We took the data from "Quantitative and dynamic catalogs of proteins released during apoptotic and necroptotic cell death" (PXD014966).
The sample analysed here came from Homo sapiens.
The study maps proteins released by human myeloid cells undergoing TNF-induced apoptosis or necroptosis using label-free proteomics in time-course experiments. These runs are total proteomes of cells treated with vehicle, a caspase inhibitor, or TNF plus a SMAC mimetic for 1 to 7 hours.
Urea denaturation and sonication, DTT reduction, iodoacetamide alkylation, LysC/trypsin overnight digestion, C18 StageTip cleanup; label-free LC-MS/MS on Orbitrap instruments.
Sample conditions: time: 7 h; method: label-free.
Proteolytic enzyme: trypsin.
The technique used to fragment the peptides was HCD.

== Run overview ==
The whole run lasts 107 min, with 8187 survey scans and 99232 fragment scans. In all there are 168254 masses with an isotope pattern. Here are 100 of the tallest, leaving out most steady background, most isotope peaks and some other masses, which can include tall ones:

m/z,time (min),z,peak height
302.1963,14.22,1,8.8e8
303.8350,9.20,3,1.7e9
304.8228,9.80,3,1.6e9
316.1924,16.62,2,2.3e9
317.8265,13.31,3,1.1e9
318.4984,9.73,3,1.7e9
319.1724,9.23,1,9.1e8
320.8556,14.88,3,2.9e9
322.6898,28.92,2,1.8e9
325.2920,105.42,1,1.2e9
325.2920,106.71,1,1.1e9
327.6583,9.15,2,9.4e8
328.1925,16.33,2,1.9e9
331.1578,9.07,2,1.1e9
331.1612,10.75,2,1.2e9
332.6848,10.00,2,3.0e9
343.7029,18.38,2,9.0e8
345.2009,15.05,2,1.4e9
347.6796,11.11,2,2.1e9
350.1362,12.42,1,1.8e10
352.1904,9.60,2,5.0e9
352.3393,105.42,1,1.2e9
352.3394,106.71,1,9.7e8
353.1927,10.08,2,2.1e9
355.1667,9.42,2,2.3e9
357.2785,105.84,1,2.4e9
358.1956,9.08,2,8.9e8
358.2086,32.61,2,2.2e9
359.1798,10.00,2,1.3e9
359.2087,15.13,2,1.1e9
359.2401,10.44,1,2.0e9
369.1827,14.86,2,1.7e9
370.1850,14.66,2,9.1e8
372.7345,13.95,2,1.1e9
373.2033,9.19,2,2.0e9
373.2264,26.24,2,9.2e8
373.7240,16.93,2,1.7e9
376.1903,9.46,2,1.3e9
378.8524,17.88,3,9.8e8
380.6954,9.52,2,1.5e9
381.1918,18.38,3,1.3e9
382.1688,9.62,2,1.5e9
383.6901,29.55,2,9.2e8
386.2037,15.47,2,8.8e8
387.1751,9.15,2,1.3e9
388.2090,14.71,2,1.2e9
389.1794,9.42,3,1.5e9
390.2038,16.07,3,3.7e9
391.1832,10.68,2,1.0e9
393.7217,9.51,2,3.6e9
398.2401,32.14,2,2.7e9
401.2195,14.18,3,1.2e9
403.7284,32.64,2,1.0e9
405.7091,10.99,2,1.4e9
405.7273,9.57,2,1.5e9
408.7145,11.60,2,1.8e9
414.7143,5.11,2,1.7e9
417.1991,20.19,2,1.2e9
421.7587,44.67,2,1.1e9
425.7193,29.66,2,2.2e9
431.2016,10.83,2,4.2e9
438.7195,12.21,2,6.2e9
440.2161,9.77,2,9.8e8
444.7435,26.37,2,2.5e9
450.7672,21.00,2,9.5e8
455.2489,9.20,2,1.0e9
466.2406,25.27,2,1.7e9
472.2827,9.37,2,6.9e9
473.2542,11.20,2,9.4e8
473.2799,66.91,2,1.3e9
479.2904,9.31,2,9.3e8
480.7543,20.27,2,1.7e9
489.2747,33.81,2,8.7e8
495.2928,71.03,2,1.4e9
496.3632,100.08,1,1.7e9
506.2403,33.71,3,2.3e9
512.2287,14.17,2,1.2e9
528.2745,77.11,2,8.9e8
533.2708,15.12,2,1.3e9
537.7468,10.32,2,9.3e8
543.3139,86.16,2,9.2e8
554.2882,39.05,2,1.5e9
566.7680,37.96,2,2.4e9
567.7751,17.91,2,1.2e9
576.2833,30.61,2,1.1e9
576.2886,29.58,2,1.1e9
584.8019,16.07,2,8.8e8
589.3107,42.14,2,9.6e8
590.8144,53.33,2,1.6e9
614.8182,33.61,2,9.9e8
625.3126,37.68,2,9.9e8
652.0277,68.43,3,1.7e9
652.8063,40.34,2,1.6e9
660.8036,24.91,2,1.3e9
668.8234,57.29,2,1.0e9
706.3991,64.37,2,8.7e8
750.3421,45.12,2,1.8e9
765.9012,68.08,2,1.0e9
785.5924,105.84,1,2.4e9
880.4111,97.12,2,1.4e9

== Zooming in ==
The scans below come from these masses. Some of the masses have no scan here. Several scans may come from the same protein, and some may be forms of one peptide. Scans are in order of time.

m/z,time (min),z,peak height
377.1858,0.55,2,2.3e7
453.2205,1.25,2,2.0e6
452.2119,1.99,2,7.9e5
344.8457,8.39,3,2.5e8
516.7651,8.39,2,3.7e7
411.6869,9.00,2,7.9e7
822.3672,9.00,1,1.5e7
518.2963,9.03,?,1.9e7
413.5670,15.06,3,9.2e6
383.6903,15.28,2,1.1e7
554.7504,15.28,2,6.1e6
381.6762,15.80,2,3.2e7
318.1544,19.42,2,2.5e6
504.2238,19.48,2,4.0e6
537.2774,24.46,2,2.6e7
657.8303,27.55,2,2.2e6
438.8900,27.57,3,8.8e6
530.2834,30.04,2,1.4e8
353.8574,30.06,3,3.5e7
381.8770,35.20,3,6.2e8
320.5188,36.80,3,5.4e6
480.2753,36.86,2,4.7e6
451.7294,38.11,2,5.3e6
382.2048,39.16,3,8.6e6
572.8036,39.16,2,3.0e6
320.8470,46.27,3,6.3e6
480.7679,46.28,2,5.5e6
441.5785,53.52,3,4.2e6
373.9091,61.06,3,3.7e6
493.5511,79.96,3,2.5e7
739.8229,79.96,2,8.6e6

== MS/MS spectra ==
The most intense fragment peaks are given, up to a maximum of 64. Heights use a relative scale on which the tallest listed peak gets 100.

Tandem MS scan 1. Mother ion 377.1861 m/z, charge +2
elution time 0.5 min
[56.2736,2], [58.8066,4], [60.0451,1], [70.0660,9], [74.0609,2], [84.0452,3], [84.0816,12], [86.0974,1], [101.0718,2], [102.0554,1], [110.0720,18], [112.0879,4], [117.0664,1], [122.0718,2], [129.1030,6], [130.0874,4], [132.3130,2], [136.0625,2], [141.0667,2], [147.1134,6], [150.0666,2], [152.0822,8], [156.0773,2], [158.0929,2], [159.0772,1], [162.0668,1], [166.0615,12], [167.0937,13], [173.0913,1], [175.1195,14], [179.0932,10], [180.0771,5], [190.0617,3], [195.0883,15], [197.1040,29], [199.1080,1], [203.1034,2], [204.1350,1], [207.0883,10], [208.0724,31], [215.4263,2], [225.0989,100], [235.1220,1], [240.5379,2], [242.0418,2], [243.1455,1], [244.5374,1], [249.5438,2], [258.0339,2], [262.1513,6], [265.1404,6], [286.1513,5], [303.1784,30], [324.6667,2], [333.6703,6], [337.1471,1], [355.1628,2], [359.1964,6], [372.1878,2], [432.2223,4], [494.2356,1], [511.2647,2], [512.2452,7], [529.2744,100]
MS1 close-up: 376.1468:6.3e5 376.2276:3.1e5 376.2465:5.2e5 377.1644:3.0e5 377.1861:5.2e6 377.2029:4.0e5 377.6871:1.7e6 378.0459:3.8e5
Top hit: SHPGEAR
Estimated probability: 65%
Peak assignments: b2 = 225.0989, y5 = 529.2744, a2 = 197.1040, Imm-H = 110.0720, y1 = 175.1195, b2-H2O = 207.0883, Imm-P = 70.0660, y5-NH3 = 512.2452, y6^2 = 333.6703, y5^2 = 265.1404, Imm-R-NH3 = 112.0879, y4 = 432.2223, Imm-E-H2O = 84.0452, y1-NH3 = 158.0929, int. PGEA = 355.1628, y6-H2O^2 = 324.6667, y5-H2O = 511.2647, Imm-E = 102.0554, int. HP = 235.1220, a1 = 60.0451

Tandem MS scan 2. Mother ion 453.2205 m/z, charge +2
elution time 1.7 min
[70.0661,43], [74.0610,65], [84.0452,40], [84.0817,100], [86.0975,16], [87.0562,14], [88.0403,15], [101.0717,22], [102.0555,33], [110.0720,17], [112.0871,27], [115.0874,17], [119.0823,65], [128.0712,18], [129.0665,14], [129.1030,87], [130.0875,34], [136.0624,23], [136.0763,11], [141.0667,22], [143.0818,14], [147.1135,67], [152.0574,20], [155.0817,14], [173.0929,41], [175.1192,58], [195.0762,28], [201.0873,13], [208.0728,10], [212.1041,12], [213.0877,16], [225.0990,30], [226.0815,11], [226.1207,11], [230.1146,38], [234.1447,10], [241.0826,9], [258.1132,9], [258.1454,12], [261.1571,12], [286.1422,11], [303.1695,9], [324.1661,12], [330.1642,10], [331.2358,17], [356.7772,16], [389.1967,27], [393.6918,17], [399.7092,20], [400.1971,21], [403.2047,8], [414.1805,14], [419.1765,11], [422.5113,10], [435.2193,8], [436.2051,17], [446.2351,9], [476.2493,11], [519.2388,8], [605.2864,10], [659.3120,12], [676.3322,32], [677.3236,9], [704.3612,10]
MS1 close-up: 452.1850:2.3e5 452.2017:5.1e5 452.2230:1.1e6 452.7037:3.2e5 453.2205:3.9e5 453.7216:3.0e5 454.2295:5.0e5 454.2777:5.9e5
Top hit: TQAENTNK
Estimated probability: 95%
Peak assignments: Imm-K-NH3 = 84.0817, y1-H2O = 129.1030, y1 = 147.1135, a1 = 74.0610, Imm-E-H2O = 84.0452, b2 = 230.1146, y1-NH3 = 130.0875, Imm-E = 102.0555, y6 = 676.3322, Imm-Q = 101.0717, y7-H2O^2 = 393.6918, b2-NH3 = 213.0877, Imm-N = 87.0562, b2-H2O = 212.1041, y2 = 261.1571, y4 = 476.2493, y5 = 605.2864

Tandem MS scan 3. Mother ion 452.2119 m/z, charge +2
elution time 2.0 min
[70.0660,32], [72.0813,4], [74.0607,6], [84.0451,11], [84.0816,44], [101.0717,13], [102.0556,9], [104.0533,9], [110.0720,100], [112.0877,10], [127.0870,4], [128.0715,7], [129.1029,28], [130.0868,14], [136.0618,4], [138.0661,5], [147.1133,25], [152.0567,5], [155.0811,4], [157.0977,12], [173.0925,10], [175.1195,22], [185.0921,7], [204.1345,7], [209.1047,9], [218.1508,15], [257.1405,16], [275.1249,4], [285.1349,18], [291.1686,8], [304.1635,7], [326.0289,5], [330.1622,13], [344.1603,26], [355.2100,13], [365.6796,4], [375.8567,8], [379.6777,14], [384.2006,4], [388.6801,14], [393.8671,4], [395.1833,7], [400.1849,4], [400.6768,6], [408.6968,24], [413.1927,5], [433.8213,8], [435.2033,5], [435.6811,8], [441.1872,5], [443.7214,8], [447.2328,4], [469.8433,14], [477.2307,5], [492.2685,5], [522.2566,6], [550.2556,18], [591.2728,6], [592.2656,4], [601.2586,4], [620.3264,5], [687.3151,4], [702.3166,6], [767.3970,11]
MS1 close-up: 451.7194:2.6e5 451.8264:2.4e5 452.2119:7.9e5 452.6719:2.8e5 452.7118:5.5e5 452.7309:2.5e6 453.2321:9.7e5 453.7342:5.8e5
Top hit: SPQNGESGK
Estimated probability: 99%
Peak assignments: Imm-K-NH3 = 84.0816, Imm-P = 70.0660, y1-H2O = 129.1029, y1 = 147.1133, y8^2 = 408.6968, y1-NH3 = 130.0868, Imm-Q = 101.0717, a2 = 157.0977, Imm-E-H2O = 84.0451, Imm-E = 102.0556, y3 = 291.1686, b2 = 185.0921, y2 = 204.1345, y6 = 591.2728, y5 = 477.2307, y8-NH3^2 = 400.1849

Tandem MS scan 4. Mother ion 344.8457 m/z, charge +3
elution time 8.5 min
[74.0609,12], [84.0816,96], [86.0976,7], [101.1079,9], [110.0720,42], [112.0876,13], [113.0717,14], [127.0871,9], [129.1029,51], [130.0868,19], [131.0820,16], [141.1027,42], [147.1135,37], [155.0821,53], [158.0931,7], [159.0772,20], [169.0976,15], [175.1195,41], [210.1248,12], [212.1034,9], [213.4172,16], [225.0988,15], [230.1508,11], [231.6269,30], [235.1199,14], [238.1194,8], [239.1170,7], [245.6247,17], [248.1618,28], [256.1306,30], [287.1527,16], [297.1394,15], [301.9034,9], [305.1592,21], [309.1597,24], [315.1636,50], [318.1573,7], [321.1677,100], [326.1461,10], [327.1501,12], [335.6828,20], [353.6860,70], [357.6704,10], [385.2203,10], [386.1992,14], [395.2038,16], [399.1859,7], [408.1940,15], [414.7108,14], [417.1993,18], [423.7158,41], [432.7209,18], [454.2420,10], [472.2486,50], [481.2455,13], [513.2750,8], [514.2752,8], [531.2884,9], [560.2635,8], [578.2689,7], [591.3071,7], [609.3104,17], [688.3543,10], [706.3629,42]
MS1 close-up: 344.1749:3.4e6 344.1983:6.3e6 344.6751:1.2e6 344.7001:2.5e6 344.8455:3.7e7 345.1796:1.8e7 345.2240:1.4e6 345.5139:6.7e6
Top hit: APGTPHSHTK
Estimated probability: 99%
Peak assignments: y9^3 = 321.1677, Imm-K-NH3 = 84.0816, y6^2 = 353.6860, y1-H2O = 129.1029, y4 = 472.2486, y6 = 706.3629, Imm-H = 110.0720, a2 = 141.1027, y8-H2O^2 = 423.7158, y1 = 147.1135, int. PGT = 256.1306, y2 = 248.1618, b4-H2O = 309.1597, y5^2 = 305.1592, y1-NH3 = 130.0868, y8^2 = 432.7209, y5 = 609.3104, y7-H2O^2 = 395.2038, b2 = 169.0976, y9^2 = 481.2455, y1^2 = 74.0609, y2-H2O = 230.1508, y3 = 385.2203, y4-H2O = 454.2420, int. SHT = 326.1461, y6-H2O = 688.3543, Imm-K = 101.1079, int. PGT-H2O = 238.1194, y5-H2O = 591.3071

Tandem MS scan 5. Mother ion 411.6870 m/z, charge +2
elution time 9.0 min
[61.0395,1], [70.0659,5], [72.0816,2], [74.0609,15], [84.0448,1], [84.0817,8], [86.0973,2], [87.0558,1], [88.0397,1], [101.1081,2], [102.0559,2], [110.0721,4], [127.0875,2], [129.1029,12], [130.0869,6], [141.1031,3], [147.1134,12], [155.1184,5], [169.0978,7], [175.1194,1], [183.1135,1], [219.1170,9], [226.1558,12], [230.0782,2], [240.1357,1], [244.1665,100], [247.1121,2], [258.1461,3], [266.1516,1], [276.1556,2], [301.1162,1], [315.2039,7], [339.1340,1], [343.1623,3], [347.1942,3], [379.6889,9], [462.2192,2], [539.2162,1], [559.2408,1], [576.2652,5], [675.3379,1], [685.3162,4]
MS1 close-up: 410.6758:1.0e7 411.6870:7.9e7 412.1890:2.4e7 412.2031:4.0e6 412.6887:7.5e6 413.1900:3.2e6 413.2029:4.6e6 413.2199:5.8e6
Top hit: M[Oxidation]VNDAEK
Estimated probability: 99%
Peak assignments: y1-H2O = 129.1029, y1 = 147.1134, a2 = 219.1170, precursor-CH4SO^2 = 379.6889, Imm-K-NH3 = 84.0817, y1-NH3 = 130.0869, y5 = 576.2652, y3 = 347.1942, y2-H2O = 258.1461, Imm-V = 72.0816, y2 = 276.1556, Imm-E = 102.0559, Imm-K = 101.1081, y4 = 462.2192, b2 = 247.1121, b2-CH4SO = 183.1135, Imm-D = 88.0397, Imm-E-H2O = 84.0448, y6 = 675.3379, y5-NH3 = 559.2408, Imm-N = 87.0558

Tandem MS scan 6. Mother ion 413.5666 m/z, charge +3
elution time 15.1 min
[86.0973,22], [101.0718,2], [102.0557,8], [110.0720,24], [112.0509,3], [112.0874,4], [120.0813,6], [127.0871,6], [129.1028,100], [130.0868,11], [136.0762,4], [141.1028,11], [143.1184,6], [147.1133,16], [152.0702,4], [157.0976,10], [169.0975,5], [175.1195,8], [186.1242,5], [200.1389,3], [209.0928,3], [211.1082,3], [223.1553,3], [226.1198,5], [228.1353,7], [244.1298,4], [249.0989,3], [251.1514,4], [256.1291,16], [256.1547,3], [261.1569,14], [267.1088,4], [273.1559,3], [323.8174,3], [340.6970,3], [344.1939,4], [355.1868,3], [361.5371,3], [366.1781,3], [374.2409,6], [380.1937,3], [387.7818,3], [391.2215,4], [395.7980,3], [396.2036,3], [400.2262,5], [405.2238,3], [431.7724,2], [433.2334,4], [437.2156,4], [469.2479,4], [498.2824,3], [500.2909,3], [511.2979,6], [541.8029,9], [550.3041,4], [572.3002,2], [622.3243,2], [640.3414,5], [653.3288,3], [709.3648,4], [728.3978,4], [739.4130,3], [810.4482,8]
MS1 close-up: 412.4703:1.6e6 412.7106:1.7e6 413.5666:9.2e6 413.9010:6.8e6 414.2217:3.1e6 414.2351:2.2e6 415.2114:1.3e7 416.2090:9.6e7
Top hit: GVSK[Carbamidomethyl]AVEHINK
Estimated probability: 90%
Peak assignments: a2 = 129.1028, Imm-H = 110.0720, Imm-L/I = 86.0973, y1 = 147.1133, y2 = 261.1569, y1-NH3 = 130.0868, b2 = 157.0976, y9^2 = 541.8029, y7 = 810.4482, Imm-E = 102.0557, int. IN = 228.1353, y3 = 374.2409, y4 = 511.2979, y5 = 640.3414, b3-H2O = 226.1198, int. EH = 267.1088, b8^2 = 433.2334, int. HI = 251.1514, int. SK[Carbamidomethyl]A = 344.1939, int. AVEH = 437.2156, b3 = 244.1298, b7 = 728.3978, int. IN-CO = 200.1389, y6 = 739.4130, y4^2 = 256.1547, int. EHI = 380.1937, int. HI-CO = 223.1553, y9^3 = 361.5371, int. VEH = 366.1781, int. EH-H2O = 249.0989, int. SK[Carbamidomethyl] = 273.1559, y8^2 = 498.2824

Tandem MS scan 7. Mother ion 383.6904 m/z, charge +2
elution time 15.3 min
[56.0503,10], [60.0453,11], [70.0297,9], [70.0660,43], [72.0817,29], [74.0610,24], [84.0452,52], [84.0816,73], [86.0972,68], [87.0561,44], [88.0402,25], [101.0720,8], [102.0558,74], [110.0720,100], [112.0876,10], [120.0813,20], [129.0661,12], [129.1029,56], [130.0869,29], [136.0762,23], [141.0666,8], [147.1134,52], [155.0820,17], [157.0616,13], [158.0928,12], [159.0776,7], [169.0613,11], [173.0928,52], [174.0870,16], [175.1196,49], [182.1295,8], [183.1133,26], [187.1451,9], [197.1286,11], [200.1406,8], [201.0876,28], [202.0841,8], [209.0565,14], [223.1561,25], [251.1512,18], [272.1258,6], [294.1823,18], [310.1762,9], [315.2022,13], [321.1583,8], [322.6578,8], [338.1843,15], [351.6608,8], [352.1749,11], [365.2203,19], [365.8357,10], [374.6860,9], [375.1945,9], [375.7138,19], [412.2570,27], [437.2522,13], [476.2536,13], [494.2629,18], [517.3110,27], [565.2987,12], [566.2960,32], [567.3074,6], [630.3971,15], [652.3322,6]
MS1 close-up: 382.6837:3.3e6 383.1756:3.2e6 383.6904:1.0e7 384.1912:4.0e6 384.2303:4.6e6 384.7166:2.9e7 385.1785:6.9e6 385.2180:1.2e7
Top hit: NSAEAFK
Estimated probability: 99%
Peak assignments: Imm-E = 102.0558, Imm-K-NH3 = 84.0816, y1-H2O = 129.1029, Imm-E-H2O = 84.0452, y1 = 147.1134, a1 = 87.0561, y1-NH3 = 130.0869, Imm-F = 120.0813, y3 = 365.2203, y4 = 494.2629, y2 = 294.1823, a2 = 174.0870, y4-H2O = 476.2536, y5 = 565.2987, Imm-S = 60.0453, precursor-H2O^2 = 374.6860, b2 = 202.0841, y6 = 652.3322

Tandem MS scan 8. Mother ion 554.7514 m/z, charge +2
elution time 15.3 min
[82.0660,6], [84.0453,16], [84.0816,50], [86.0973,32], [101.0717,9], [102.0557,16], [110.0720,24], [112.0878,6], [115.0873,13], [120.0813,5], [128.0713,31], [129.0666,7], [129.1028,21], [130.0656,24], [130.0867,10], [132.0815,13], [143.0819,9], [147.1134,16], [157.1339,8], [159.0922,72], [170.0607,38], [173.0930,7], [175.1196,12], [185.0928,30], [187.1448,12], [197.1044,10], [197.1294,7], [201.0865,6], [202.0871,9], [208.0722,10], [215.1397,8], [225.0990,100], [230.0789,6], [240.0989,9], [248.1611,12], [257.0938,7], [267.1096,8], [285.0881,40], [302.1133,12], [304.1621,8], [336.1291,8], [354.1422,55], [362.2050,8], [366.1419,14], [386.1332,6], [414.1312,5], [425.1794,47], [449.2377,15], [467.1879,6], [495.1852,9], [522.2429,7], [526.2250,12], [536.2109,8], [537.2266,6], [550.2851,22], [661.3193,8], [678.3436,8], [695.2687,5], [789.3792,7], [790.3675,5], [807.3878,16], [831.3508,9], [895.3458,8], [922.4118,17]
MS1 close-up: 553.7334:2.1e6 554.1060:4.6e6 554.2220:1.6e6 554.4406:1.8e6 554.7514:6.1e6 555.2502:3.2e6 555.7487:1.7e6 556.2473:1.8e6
Top hit: WDEQTSNTK
Estimated probability: 99%
Peak assignments: Imm-W = 159.0922, Imm-K-NH3 = 84.0816, y5 = 550.2851, y1-H2O = 129.1028, y8 = 922.4118, y1 = 147.1134, Imm-E = 102.0557, Imm-E-H2O = 84.0453, y7 = 807.3878, y4 = 449.2377, b2 = 302.1133, y2 = 248.1611, y1-NH3 = 130.0867, Imm-Q = 101.0717, y6-NH3 = 661.3193, y3 = 362.2050, y6 = 678.3436, y7-H2O = 789.3792, y7-NH3 = 790.3675

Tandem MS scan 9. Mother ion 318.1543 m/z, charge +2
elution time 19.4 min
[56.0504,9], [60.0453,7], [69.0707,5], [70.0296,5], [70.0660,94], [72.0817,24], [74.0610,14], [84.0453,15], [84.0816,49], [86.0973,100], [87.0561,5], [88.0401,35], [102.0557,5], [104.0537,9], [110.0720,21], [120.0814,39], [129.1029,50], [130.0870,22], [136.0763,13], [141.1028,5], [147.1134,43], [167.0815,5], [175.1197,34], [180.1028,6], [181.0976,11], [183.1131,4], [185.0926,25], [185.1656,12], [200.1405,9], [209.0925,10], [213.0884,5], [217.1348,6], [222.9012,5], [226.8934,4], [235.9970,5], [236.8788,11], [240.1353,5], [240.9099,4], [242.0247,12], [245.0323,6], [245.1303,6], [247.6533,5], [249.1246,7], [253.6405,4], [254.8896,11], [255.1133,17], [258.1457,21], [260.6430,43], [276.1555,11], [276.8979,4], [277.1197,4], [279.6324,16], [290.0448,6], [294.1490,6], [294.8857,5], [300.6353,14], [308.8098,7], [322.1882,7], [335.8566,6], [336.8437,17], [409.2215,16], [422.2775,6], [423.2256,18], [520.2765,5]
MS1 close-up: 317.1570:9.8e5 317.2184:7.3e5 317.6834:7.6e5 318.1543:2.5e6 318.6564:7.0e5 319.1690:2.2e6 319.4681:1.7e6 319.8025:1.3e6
Top hit: unassigned

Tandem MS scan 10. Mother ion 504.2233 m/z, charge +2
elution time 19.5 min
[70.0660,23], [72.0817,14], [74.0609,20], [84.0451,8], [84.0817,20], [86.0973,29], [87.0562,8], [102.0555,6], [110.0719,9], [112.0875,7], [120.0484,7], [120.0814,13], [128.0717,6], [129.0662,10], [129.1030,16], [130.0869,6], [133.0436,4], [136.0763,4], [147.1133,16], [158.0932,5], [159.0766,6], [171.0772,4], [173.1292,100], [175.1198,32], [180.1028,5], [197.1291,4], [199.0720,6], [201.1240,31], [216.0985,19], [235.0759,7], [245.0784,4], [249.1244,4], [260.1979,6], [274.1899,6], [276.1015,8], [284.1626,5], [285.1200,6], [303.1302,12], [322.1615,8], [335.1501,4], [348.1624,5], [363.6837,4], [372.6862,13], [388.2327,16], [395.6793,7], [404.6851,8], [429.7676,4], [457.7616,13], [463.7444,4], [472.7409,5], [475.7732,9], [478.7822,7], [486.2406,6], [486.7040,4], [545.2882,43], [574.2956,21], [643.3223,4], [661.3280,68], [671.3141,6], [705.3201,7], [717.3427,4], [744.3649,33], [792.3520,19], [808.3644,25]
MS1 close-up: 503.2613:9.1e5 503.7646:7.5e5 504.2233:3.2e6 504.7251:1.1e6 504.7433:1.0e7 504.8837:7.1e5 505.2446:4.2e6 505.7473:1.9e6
Top hit: TNSC[Carbamidomethyl]PLC[Carbamidomethyl]R
Estimated probability: 99%
Peak assignments: y4 = 545.2882, y1 = 175.1198, Imm-L/I = 86.0973, Imm-P = 70.0660, a1 = 74.0609, y6 = 792.3520, b2 = 216.0985, b3 = 303.1302, Imm-N = 87.0562, Imm-R-NH3 = 112.0875, y5 = 705.3201, b3-H2O = 285.1200, b2-NH3 = 199.0720, y1-NH3 = 158.0932, Imm-C(cam) = 133.0436, y2 = 335.1501
Likely co-fragmented peptide: SLM[Oxidation]SADNVR, charge 2, m/z 504.74; its peaks: b2 = 201.1240, y2 = 274.1899, b3 = 348.1624, y3 = 388.2327, y5 = 574.2956, y6 = 661.3280, y7 = 808.3644

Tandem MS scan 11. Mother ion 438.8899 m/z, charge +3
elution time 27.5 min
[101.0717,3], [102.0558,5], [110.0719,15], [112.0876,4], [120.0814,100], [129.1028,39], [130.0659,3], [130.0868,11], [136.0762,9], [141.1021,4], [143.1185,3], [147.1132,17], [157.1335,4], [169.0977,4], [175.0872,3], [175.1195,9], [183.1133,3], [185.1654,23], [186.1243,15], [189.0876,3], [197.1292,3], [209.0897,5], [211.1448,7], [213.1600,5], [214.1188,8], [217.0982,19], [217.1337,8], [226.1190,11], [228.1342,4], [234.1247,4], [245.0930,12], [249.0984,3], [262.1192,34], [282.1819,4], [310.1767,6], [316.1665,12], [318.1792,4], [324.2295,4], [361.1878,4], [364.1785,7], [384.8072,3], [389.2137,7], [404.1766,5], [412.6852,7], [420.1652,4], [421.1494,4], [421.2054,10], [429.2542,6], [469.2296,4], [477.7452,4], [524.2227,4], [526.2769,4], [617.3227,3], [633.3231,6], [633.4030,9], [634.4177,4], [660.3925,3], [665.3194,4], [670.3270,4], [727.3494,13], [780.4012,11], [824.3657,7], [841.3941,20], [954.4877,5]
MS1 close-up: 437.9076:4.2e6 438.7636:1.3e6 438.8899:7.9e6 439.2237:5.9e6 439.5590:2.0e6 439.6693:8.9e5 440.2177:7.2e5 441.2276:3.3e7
Top hit: FNVINGGSHAGNK
Estimated probability: 99%
Peak assignments: Imm-F = 120.0814, y1-H2O = 129.1028, b2 = 262.1192, int. VI-CO = 185.1654, y9 = 841.3941, y1 = 147.1132, int. NV-CO = 186.1243, Imm-H = 110.0719, y8 = 727.3494, b2-NH3 = 245.0930, y1-NH3 = 130.0868, y9^2 = 421.2054, int. NV = 214.1188, y9-NH3^2 = 412.6852, y9-NH3 = 824.3657, y4 = 389.2137, y8^2 = 364.1785, int. VI = 213.1600, y10 = 954.4877, y10-NH3^2 = 469.2296, a2 = 234.1247, y3 = 318.1792, y5 = 526.2769, y10^2 = 477.7452, y7 = 670.3270, int. IN = 228.1342, b3 = 361.1878

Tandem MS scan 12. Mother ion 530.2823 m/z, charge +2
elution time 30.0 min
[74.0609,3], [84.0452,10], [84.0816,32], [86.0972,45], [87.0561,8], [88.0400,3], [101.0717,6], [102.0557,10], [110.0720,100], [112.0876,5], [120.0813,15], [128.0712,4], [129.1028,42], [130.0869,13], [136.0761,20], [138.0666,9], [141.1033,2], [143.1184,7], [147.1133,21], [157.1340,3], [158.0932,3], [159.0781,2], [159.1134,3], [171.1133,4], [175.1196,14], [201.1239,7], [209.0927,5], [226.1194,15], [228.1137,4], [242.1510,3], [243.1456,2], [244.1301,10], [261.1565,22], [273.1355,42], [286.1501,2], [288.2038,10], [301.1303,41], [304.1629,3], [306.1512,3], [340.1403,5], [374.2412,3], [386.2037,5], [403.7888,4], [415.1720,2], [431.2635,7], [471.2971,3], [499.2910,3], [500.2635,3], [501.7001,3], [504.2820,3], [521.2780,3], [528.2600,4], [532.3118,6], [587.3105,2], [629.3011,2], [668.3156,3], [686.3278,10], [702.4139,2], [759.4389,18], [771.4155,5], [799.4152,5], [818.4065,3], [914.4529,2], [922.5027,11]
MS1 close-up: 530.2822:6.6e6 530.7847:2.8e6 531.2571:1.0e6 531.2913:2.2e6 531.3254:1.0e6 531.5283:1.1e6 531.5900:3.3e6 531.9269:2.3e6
Top hit: HYGGLTGLNK
Estimated probability: 99%
Peak assignments: Imm-H = 110.0720, Imm-L/I = 86.0972, y1-H2O = 129.1028, a2 = 273.1355, b2 = 301.1303, Imm-K-NH3 = 84.0816, y2 = 261.1565, y1 = 147.1133, Imm-Y = 136.0761, y8 = 759.4389, y1-NH3 = 130.0869, y9 = 922.5027, y2-NH3 = 244.1301, b7 = 686.3278, Imm-N = 87.0561, y4 = 431.2635, int. GL-CO = 143.1184, y5 = 532.3118, b8 = 799.4152, int. TGLN = 386.2037, a8 = 771.4155, b3-H2O = 340.1403, b5 = 528.2600, int. GL = 171.1133, b6-H2O^2 = 306.1512, precursor-H2O^2 = 521.2780, a5 = 500.2635, y3 = 374.2412, b7-H2O = 668.3156, Imm-T = 74.0609, int. TG = 159.0781, b4 = 415.1720, y2-H2O = 243.1456, y7 = 702.4139, b6 = 629.3011

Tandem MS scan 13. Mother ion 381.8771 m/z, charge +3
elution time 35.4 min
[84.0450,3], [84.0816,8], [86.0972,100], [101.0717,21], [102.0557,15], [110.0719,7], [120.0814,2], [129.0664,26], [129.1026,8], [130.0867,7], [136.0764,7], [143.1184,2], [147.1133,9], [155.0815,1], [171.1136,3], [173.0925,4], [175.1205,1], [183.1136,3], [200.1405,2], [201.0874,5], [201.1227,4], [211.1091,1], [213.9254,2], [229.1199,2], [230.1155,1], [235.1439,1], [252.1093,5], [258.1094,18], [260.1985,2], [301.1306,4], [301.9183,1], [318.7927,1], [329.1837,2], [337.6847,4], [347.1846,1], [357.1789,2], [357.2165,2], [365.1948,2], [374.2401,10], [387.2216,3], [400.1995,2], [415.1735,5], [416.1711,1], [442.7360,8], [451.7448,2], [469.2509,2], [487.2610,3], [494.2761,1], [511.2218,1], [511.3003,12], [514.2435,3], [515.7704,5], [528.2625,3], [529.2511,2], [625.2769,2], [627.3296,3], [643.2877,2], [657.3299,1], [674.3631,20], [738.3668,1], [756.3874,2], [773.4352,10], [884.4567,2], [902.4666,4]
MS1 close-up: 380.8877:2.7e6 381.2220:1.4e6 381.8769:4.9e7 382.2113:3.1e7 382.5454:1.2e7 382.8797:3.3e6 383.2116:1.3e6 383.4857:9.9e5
Top hit: IGAEVYHNLK
Estimated probability: 99%
Peak assignments: Imm-L/I = 86.0972, int. GA = 129.0664, int. GA-CO = 101.0717, y5 = 674.3631, int. GAE = 258.1094, Imm-E = 102.0557, y4 = 511.3003, y6 = 773.4352, y3 = 374.2401, y1 = 147.1133, y7-H2O^2 = 442.7360, Imm-K-NH3 = 84.0816, y1-H2O = 129.1026, y1-NH3 = 130.0867, Imm-Y = 136.0764, Imm-H = 110.0719, int. AE = 201.0874, int. HN = 252.1093, y9^2 = 515.7704, int. YHN = 415.1735, y7 = 902.4666, int. EV-CO = 201.1227, int. YH = 301.1306, y5^2 = 337.6847, int. AE-CO = 173.0925, b2 = 171.1136, Imm-E-H2O = 84.0450, y6^2 = 387.2216, int. YHNL = 528.2625, int. VYHN = 514.2435, y8^2 = 487.2610, y2 = 260.1985, y7-H2O = 884.4567, int. HNL = 365.1948, int. GAEV = 357.1789, a2 = 143.1184, int. VYH = 400.1995, int. EV = 229.1199, y3-NH3 = 357.2165, y7^2 = 451.7448, y4-NH3 = 494.2761, y5-NH3 = 657.3299, int. EV-H2O = 211.1091

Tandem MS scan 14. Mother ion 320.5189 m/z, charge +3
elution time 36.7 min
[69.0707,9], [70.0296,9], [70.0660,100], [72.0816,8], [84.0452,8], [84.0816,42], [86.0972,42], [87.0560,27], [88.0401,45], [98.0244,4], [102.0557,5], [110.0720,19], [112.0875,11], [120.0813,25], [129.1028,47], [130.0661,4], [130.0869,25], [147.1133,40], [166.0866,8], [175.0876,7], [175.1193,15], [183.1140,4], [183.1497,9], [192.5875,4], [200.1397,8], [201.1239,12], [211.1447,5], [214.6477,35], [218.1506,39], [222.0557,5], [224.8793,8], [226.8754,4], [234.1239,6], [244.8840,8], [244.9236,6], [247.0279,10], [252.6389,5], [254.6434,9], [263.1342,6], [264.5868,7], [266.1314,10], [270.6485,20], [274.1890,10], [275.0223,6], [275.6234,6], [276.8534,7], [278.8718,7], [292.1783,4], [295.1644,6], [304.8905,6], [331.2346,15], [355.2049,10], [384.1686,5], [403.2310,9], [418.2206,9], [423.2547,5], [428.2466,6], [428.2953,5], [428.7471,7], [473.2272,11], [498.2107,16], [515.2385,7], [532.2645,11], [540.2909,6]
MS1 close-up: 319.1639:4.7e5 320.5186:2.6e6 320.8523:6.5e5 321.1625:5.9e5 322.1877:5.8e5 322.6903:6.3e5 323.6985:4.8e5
Top hit: NFRNPLAK
Estimated probability: 99%
Peak assignments: Imm-P = 70.0660, y1-H2O = 129.1028, Imm-L/I = 86.0972, Imm-K-NH3 = 84.0816, y1 = 147.1133, y2 = 218.1506, y4^2 = 214.6477, a1 = 87.0560, Imm-F = 120.0813, y1-NH3 = 130.0869, y3 = 331.2346, y2-NH3 = 201.1239, b4 = 532.2645, Imm-R-NH3 = 112.0875, b3 = 418.2206, int. PL-CO = 183.1497, y2-H2O = 200.1397, b4-NH3 = 515.2385, a2 = 234.1239, int. PL = 211.1447, y7^2 = 423.2547

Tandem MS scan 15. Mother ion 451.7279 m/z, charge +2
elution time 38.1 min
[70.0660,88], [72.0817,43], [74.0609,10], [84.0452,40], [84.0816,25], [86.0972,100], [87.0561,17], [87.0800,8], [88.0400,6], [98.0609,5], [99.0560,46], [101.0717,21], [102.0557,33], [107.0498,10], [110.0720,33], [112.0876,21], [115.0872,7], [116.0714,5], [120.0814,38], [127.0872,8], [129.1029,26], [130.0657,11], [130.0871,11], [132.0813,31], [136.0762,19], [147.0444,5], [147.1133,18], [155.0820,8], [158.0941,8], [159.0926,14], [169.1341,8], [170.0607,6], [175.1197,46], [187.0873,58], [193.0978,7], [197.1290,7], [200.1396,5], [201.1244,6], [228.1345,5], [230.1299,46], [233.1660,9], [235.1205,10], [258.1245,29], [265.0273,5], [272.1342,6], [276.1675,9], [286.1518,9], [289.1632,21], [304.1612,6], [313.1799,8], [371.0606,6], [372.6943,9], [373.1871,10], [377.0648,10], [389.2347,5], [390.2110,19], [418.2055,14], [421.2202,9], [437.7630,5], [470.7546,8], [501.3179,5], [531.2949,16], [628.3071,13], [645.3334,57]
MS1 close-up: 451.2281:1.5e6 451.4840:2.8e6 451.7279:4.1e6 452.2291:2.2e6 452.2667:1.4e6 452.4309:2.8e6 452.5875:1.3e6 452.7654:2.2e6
Top hit: AWNLENR
Estimated probability: 98%
Peak assignments: Imm-L/I = 86.0972, y5 = 645.3334, y1 = 175.1197, a2 = 230.1299, Imm-E-H2O = 84.0452, Imm-E = 102.0557, b2 = 258.1245, y2 = 289.1632, Imm-R-NH3 = 112.0876, Imm-N = 87.0561, y4 = 531.2949, Imm-W = 159.0926, y3 = 418.2055, y5-NH3 = 628.3071, y1-NH3 = 158.0941, y2-NH3 = 272.1342

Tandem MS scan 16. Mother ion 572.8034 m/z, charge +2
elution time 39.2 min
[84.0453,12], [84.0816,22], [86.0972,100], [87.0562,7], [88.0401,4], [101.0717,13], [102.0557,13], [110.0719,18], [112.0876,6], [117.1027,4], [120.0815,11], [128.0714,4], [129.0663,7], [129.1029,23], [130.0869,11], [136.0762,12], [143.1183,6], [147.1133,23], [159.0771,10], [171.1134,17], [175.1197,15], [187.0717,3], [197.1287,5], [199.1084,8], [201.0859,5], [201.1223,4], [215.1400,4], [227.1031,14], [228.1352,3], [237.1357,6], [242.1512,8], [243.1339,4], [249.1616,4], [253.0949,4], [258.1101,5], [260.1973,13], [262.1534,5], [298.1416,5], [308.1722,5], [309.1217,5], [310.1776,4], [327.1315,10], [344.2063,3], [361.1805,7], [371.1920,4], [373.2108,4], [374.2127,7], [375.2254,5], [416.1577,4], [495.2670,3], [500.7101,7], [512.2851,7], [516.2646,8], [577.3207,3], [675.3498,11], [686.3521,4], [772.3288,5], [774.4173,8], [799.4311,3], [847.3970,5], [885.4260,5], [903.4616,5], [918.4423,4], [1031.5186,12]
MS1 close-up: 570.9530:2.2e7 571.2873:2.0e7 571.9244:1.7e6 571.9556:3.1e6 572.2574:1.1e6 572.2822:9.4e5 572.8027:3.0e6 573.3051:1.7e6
Relative to scan 13, this peptide measures about 0.98 Da heavier. Recurring here: that scan's b2, y1 and y2. Moved by the same mass: scan 13's y3 to 375.2254, y4 to 512.2851, y5 to 675.3498, y6 to 774.4173, y7 to 903.4616.
Top hit: IGAEVYHN[Deamidated]LK
Estimated probability: 99%
Peak assignments: Imm-L/I = 86.0972, y1-H2O = 129.1029, y1 = 147.1133, Imm-K-NH3 = 84.0816, Imm-H = 110.0719, b2 = 171.1134, int. GA-CO = 101.0717, y2 = 260.1973, Imm-E = 102.0557, y9 = 1031.5186, Imm-Y = 136.0762, Imm-E-H2O = 84.0453, y1-NH3 = 130.0869, y5 = 675.3498, y9^2 = 516.2646, y6 = 774.4173, b3 = 242.1512, y4 = 512.2851, int. GA = 129.0663, a2 = 143.1183, y3 = 375.2254, int. GAE = 258.1101, y7 = 903.4616, int. AE = 201.0859, b4 = 371.1920, int. YHN[Deamidated] = 416.1577, int. HN[Deamidated] = 253.0949

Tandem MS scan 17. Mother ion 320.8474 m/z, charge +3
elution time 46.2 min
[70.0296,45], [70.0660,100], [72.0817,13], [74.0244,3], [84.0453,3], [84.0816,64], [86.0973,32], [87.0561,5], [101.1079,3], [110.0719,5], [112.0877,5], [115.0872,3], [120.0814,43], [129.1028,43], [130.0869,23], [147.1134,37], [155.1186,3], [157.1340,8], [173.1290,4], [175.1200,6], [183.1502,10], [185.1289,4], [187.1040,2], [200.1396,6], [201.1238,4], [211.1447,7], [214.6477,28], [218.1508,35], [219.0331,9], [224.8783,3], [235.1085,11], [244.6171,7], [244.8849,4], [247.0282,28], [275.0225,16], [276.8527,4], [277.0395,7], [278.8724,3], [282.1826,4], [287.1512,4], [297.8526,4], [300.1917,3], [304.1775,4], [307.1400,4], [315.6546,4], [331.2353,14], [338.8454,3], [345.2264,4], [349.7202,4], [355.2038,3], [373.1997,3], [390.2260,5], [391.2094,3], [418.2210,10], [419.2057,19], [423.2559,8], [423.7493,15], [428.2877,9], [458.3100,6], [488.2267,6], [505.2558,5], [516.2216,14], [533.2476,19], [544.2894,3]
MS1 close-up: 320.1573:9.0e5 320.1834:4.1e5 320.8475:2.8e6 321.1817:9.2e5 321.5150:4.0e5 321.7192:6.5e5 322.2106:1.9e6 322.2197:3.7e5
Relative to scan 14, the neutral mass is about 0.99 Da heavier. The peaks in common include scan 14's y1, y2, y3, y4^2 and y7^2. Moved by the same mass: that scan's b3 to 419.2057, b4 to 533.2476.
Top hit: N[Deamidated]FRNPLAK
Estimated probability: 90%
Next best: NFRN[Deamidated]PLAK, probability 5%
Positional isomers that this scan does not fully resolve.
Peak assignments for the leading candidate: Imm-P = 70.0660, Imm-K-NH3 = 84.0816, y1-H2O = 129.1028, Imm-F = 120.0814, y1 = 147.1134, y2 = 218.1508, Imm-L/I = 86.0973, y4^2 = 214.6477, y1-NH3 = 130.0869, b3 = 419.2057, b4 = 533.2476, b4-NH3 = 516.2216, y3 = 331.2353, a2 = 235.1085, int. FRN = 418.2210, int. PL-CO = 183.1502, y4 = 428.2877, y7^2 = 423.2559, int. LA-CO = 157.1340, int. PL = 211.1447, y2-H2O = 200.1396, a4 = 505.2558, Imm-N = 87.0561, Imm-R-NH3 = 112.0877, b5^2 = 315.6546, int. LA = 185.1289, int. FR = 304.1775, y2-NH3 = 201.1238, y6^2 = 349.7202, b5-NH3^2 = 307.1400, int. PLA = 282.1826, Imm-K = 101.1079, a3 = 391.2094

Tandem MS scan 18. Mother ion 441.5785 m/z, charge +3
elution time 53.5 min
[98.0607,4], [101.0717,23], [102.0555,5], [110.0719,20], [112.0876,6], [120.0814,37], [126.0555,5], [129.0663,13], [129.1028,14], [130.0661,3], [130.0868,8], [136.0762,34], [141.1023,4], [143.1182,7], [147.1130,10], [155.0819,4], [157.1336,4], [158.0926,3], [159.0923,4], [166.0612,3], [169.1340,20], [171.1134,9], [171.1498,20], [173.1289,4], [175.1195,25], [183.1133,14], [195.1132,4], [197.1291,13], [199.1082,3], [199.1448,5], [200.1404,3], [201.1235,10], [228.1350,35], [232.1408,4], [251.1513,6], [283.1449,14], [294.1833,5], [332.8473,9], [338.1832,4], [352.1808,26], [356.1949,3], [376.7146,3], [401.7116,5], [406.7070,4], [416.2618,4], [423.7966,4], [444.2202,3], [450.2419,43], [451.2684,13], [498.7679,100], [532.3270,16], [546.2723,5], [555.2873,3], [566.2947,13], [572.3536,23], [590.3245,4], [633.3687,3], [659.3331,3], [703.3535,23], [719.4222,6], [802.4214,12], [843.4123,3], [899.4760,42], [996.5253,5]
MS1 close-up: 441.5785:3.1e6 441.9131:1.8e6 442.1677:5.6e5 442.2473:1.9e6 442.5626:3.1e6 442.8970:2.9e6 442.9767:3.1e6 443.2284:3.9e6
Top hit: GAVVPPVHDIYR
Estimated probability: 99%
Peak assignments: y8^2 = 498.7679, y7^2 = 450.2419, y7 = 899.4760, b3 = 228.1350, Imm-Y = 136.0762, y5^2 = 352.1808, y1 = 175.1195, y5 = 703.3535, a2 = 101.0717, Imm-H = 110.0719, int. VP-CO = 169.1340, int. VV-CO = 171.1498, y3 = 451.2684, b2 = 129.0663, y4 = 566.2947, int. VP = 197.1291, y6 = 802.4214, int. AV = 171.1134, int. AV-CO = 143.1182, Imm-R-NH3 = 112.0876, int. VPP = 294.1833, y6^2 = 401.7116, int. VV = 199.1448, y8 = 996.5253, int. PPVHD = 546.2723, int. PP = 195.1132, y2 = 338.1832, y1-NH3 = 158.0926, a3 = 200.1404

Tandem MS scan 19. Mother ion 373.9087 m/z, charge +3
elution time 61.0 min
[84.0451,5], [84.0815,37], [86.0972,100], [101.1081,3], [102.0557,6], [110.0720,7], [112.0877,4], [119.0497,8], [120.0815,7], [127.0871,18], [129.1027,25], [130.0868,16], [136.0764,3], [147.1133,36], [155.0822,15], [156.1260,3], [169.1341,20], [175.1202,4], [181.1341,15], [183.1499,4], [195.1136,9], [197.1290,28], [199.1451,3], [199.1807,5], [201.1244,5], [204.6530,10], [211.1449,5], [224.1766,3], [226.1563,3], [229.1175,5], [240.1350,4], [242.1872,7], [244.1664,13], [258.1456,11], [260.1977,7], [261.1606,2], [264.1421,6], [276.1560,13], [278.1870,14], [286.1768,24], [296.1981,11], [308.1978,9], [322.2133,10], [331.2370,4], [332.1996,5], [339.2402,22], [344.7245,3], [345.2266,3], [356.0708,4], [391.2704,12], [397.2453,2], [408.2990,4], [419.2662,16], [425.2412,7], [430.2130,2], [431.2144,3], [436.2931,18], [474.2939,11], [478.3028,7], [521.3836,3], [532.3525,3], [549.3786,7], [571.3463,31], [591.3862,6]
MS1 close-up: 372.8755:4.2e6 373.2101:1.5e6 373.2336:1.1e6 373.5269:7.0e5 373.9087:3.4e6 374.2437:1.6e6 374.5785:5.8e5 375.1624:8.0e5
Top hit: KLPPLPVVEK
Estimated probability: 99%
Peak assignments: Imm-L/I = 86.0972, Imm-K-NH3 = 84.0815, y1 = 147.1133, y5 = 571.3463, int. PV = 197.1290, y1-H2O = 129.1027, y5^2 = 286.1768, b3 = 339.2402, int. PV-CO = 169.1341, b4 = 436.2931, y1-NH3 = 130.0868, b4-NH3 = 419.2662, y2 = 276.1560, y2-H2O = 258.1456, int. PVV = 296.1981, y4 = 474.2939, b3-NH3 = 322.2133, int. LPP = 308.1978, int. PP = 195.1136, b9-H2O^2 = 478.3028, int. PVVE = 425.2412, b2 = 242.1872, b5 = 549.3786, Imm-E = 102.0557, Imm-E-H2O = 84.0451, int. LP = 211.1449, int. VE-CO = 201.1244, int. VE = 229.1175, int. LP-CO = 183.1499, a4 = 408.2990, a1 = 101.1081, b5-NH3 = 532.3525, b2-H2O = 224.1766, a5 = 521.3836, int. VV = 199.1451

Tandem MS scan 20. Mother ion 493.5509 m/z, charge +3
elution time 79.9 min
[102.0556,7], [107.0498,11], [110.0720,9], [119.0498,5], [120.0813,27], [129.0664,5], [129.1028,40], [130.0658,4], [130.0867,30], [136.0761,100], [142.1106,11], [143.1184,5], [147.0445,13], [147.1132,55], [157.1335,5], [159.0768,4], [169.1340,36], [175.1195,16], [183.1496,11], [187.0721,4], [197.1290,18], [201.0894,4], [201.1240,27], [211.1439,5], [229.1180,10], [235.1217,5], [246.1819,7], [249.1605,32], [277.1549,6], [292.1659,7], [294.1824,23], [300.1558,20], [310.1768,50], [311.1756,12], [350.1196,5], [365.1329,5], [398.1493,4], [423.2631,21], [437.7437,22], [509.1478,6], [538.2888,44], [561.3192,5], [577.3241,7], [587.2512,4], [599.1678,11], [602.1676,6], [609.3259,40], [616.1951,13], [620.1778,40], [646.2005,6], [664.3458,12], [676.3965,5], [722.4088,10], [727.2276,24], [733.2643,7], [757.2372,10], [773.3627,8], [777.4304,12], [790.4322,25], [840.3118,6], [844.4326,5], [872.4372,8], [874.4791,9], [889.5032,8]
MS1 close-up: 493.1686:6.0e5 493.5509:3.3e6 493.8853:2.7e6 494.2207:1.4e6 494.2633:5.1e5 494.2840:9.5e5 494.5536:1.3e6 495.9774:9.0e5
Top hit: YISPDQLADLYK + an iron(III) ion in place of three protons (+52.911 Da) (site open)
Estimated probability: 90%
Peak assignments: Imm-Y = 136.0761, y1 = 147.1132, y2 = 310.1768, y4 = 538.2888, y5 = 609.3259, y1-H2O = 129.1028, a2 = 249.1605, y1-NH3 = 130.0867, y3 = 423.2631, int. LAD = 300.1558, b6 = 757.2372, y6 = 722.4088, y2-H2O = 292.1659, b2 = 277.1549

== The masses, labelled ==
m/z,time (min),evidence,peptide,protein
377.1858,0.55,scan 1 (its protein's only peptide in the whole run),SHPGEAR (uncertain),"OR4D2, if the peptide is right (rests on one peptide)"
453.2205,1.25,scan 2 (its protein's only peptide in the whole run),TQAENTNK,BCAP29 (rests on one peptide)
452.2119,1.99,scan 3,SPQNGESGK,STAU2
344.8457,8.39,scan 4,APGTPHSHTK,RPL18
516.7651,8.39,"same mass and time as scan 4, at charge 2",APGTPHSHTK,RPL18
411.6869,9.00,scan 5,M[Oxidation]VNDAEK,HSPA5
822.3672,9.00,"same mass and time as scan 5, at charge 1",M[Oxidation]VNDAEK,HSPA5
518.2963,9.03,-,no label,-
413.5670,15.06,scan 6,GVSK[Carbamidomethyl]AVEHINK,ENO1
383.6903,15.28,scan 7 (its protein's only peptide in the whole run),NSAEAFK,YAF2 (or a close relative) (rests on one peptide)
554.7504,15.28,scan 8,WDEQTSNTK,PRPF3
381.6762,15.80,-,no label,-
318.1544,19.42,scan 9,no label,-
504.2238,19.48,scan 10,TNSC[Carbamidomethyl]PLC[Carbamidomethyl]R,RNF181
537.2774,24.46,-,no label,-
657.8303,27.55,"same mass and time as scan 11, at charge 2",FNVINGGSHAGNK,ENO1 (or a close relative)
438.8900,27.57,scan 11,FNVINGGSHAGNK,ENO1 (or a close relative)
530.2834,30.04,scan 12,HYGGLTGLNK,PGAM1 (or a close relative)
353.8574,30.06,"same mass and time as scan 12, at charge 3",HYGGLTGLNK,PGAM1 (or a close relative)
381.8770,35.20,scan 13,IGAEVYHNLK,ENO1
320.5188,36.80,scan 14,NFRNPLAK,ENO1
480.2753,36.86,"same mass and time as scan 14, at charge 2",NFRNPLAK,ENO1
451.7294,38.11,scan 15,AWNLENR,PGAM1
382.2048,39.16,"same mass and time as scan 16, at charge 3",IGAEVYHN[Deamidated]LK,ENO1
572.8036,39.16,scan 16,IGAEVYHN[Deamidated]LK,ENO1
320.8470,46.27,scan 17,N[Deamidated]FRNPLAK (site uncertain),ENO1
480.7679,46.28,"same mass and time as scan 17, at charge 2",N[Deamidated]FRNPLAK (site uncertain),ENO1
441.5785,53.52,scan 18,GAVVPPVHDIYR,CSTF3
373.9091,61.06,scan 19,KLPPLPVVEK,STAU2
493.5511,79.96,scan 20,"YISPDQLADLYK and an iron(III) ion in place of three protons (+52.911 Da), position not fixed by the fragments",ENO1
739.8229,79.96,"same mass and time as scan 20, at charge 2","YISPDQLADLYK and an iron(III) ion in place of three protons (+52.911 Da), position not fixed by the fragments",ENO1

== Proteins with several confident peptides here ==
- Scans 3 and 19: 2 peptides of Double-stranded RNA-binding protein Staufen homolog 2 (STAU2, Q9NUL3). These scans cover residues 188-196 and 274-283 of its 570 residues.
- Scans 6, 11, 13, 14, 16, 17 and 20: 5 peptides of Alpha-enolase (ENO1, P06733). These scans cover residues 61-71, 150-162, 184-193, 270-281 and 427-434 of its 434 residues. 1 of the peptides could also come from a close relative.
- Scans 12 and 15: 2 peptides of Phosphoglycerate mutase 1 (PGAM1, P18669). These scans cover residues 15-21 and 91-100 of its 254 residues. 1 of the peptides could also come from a close relative.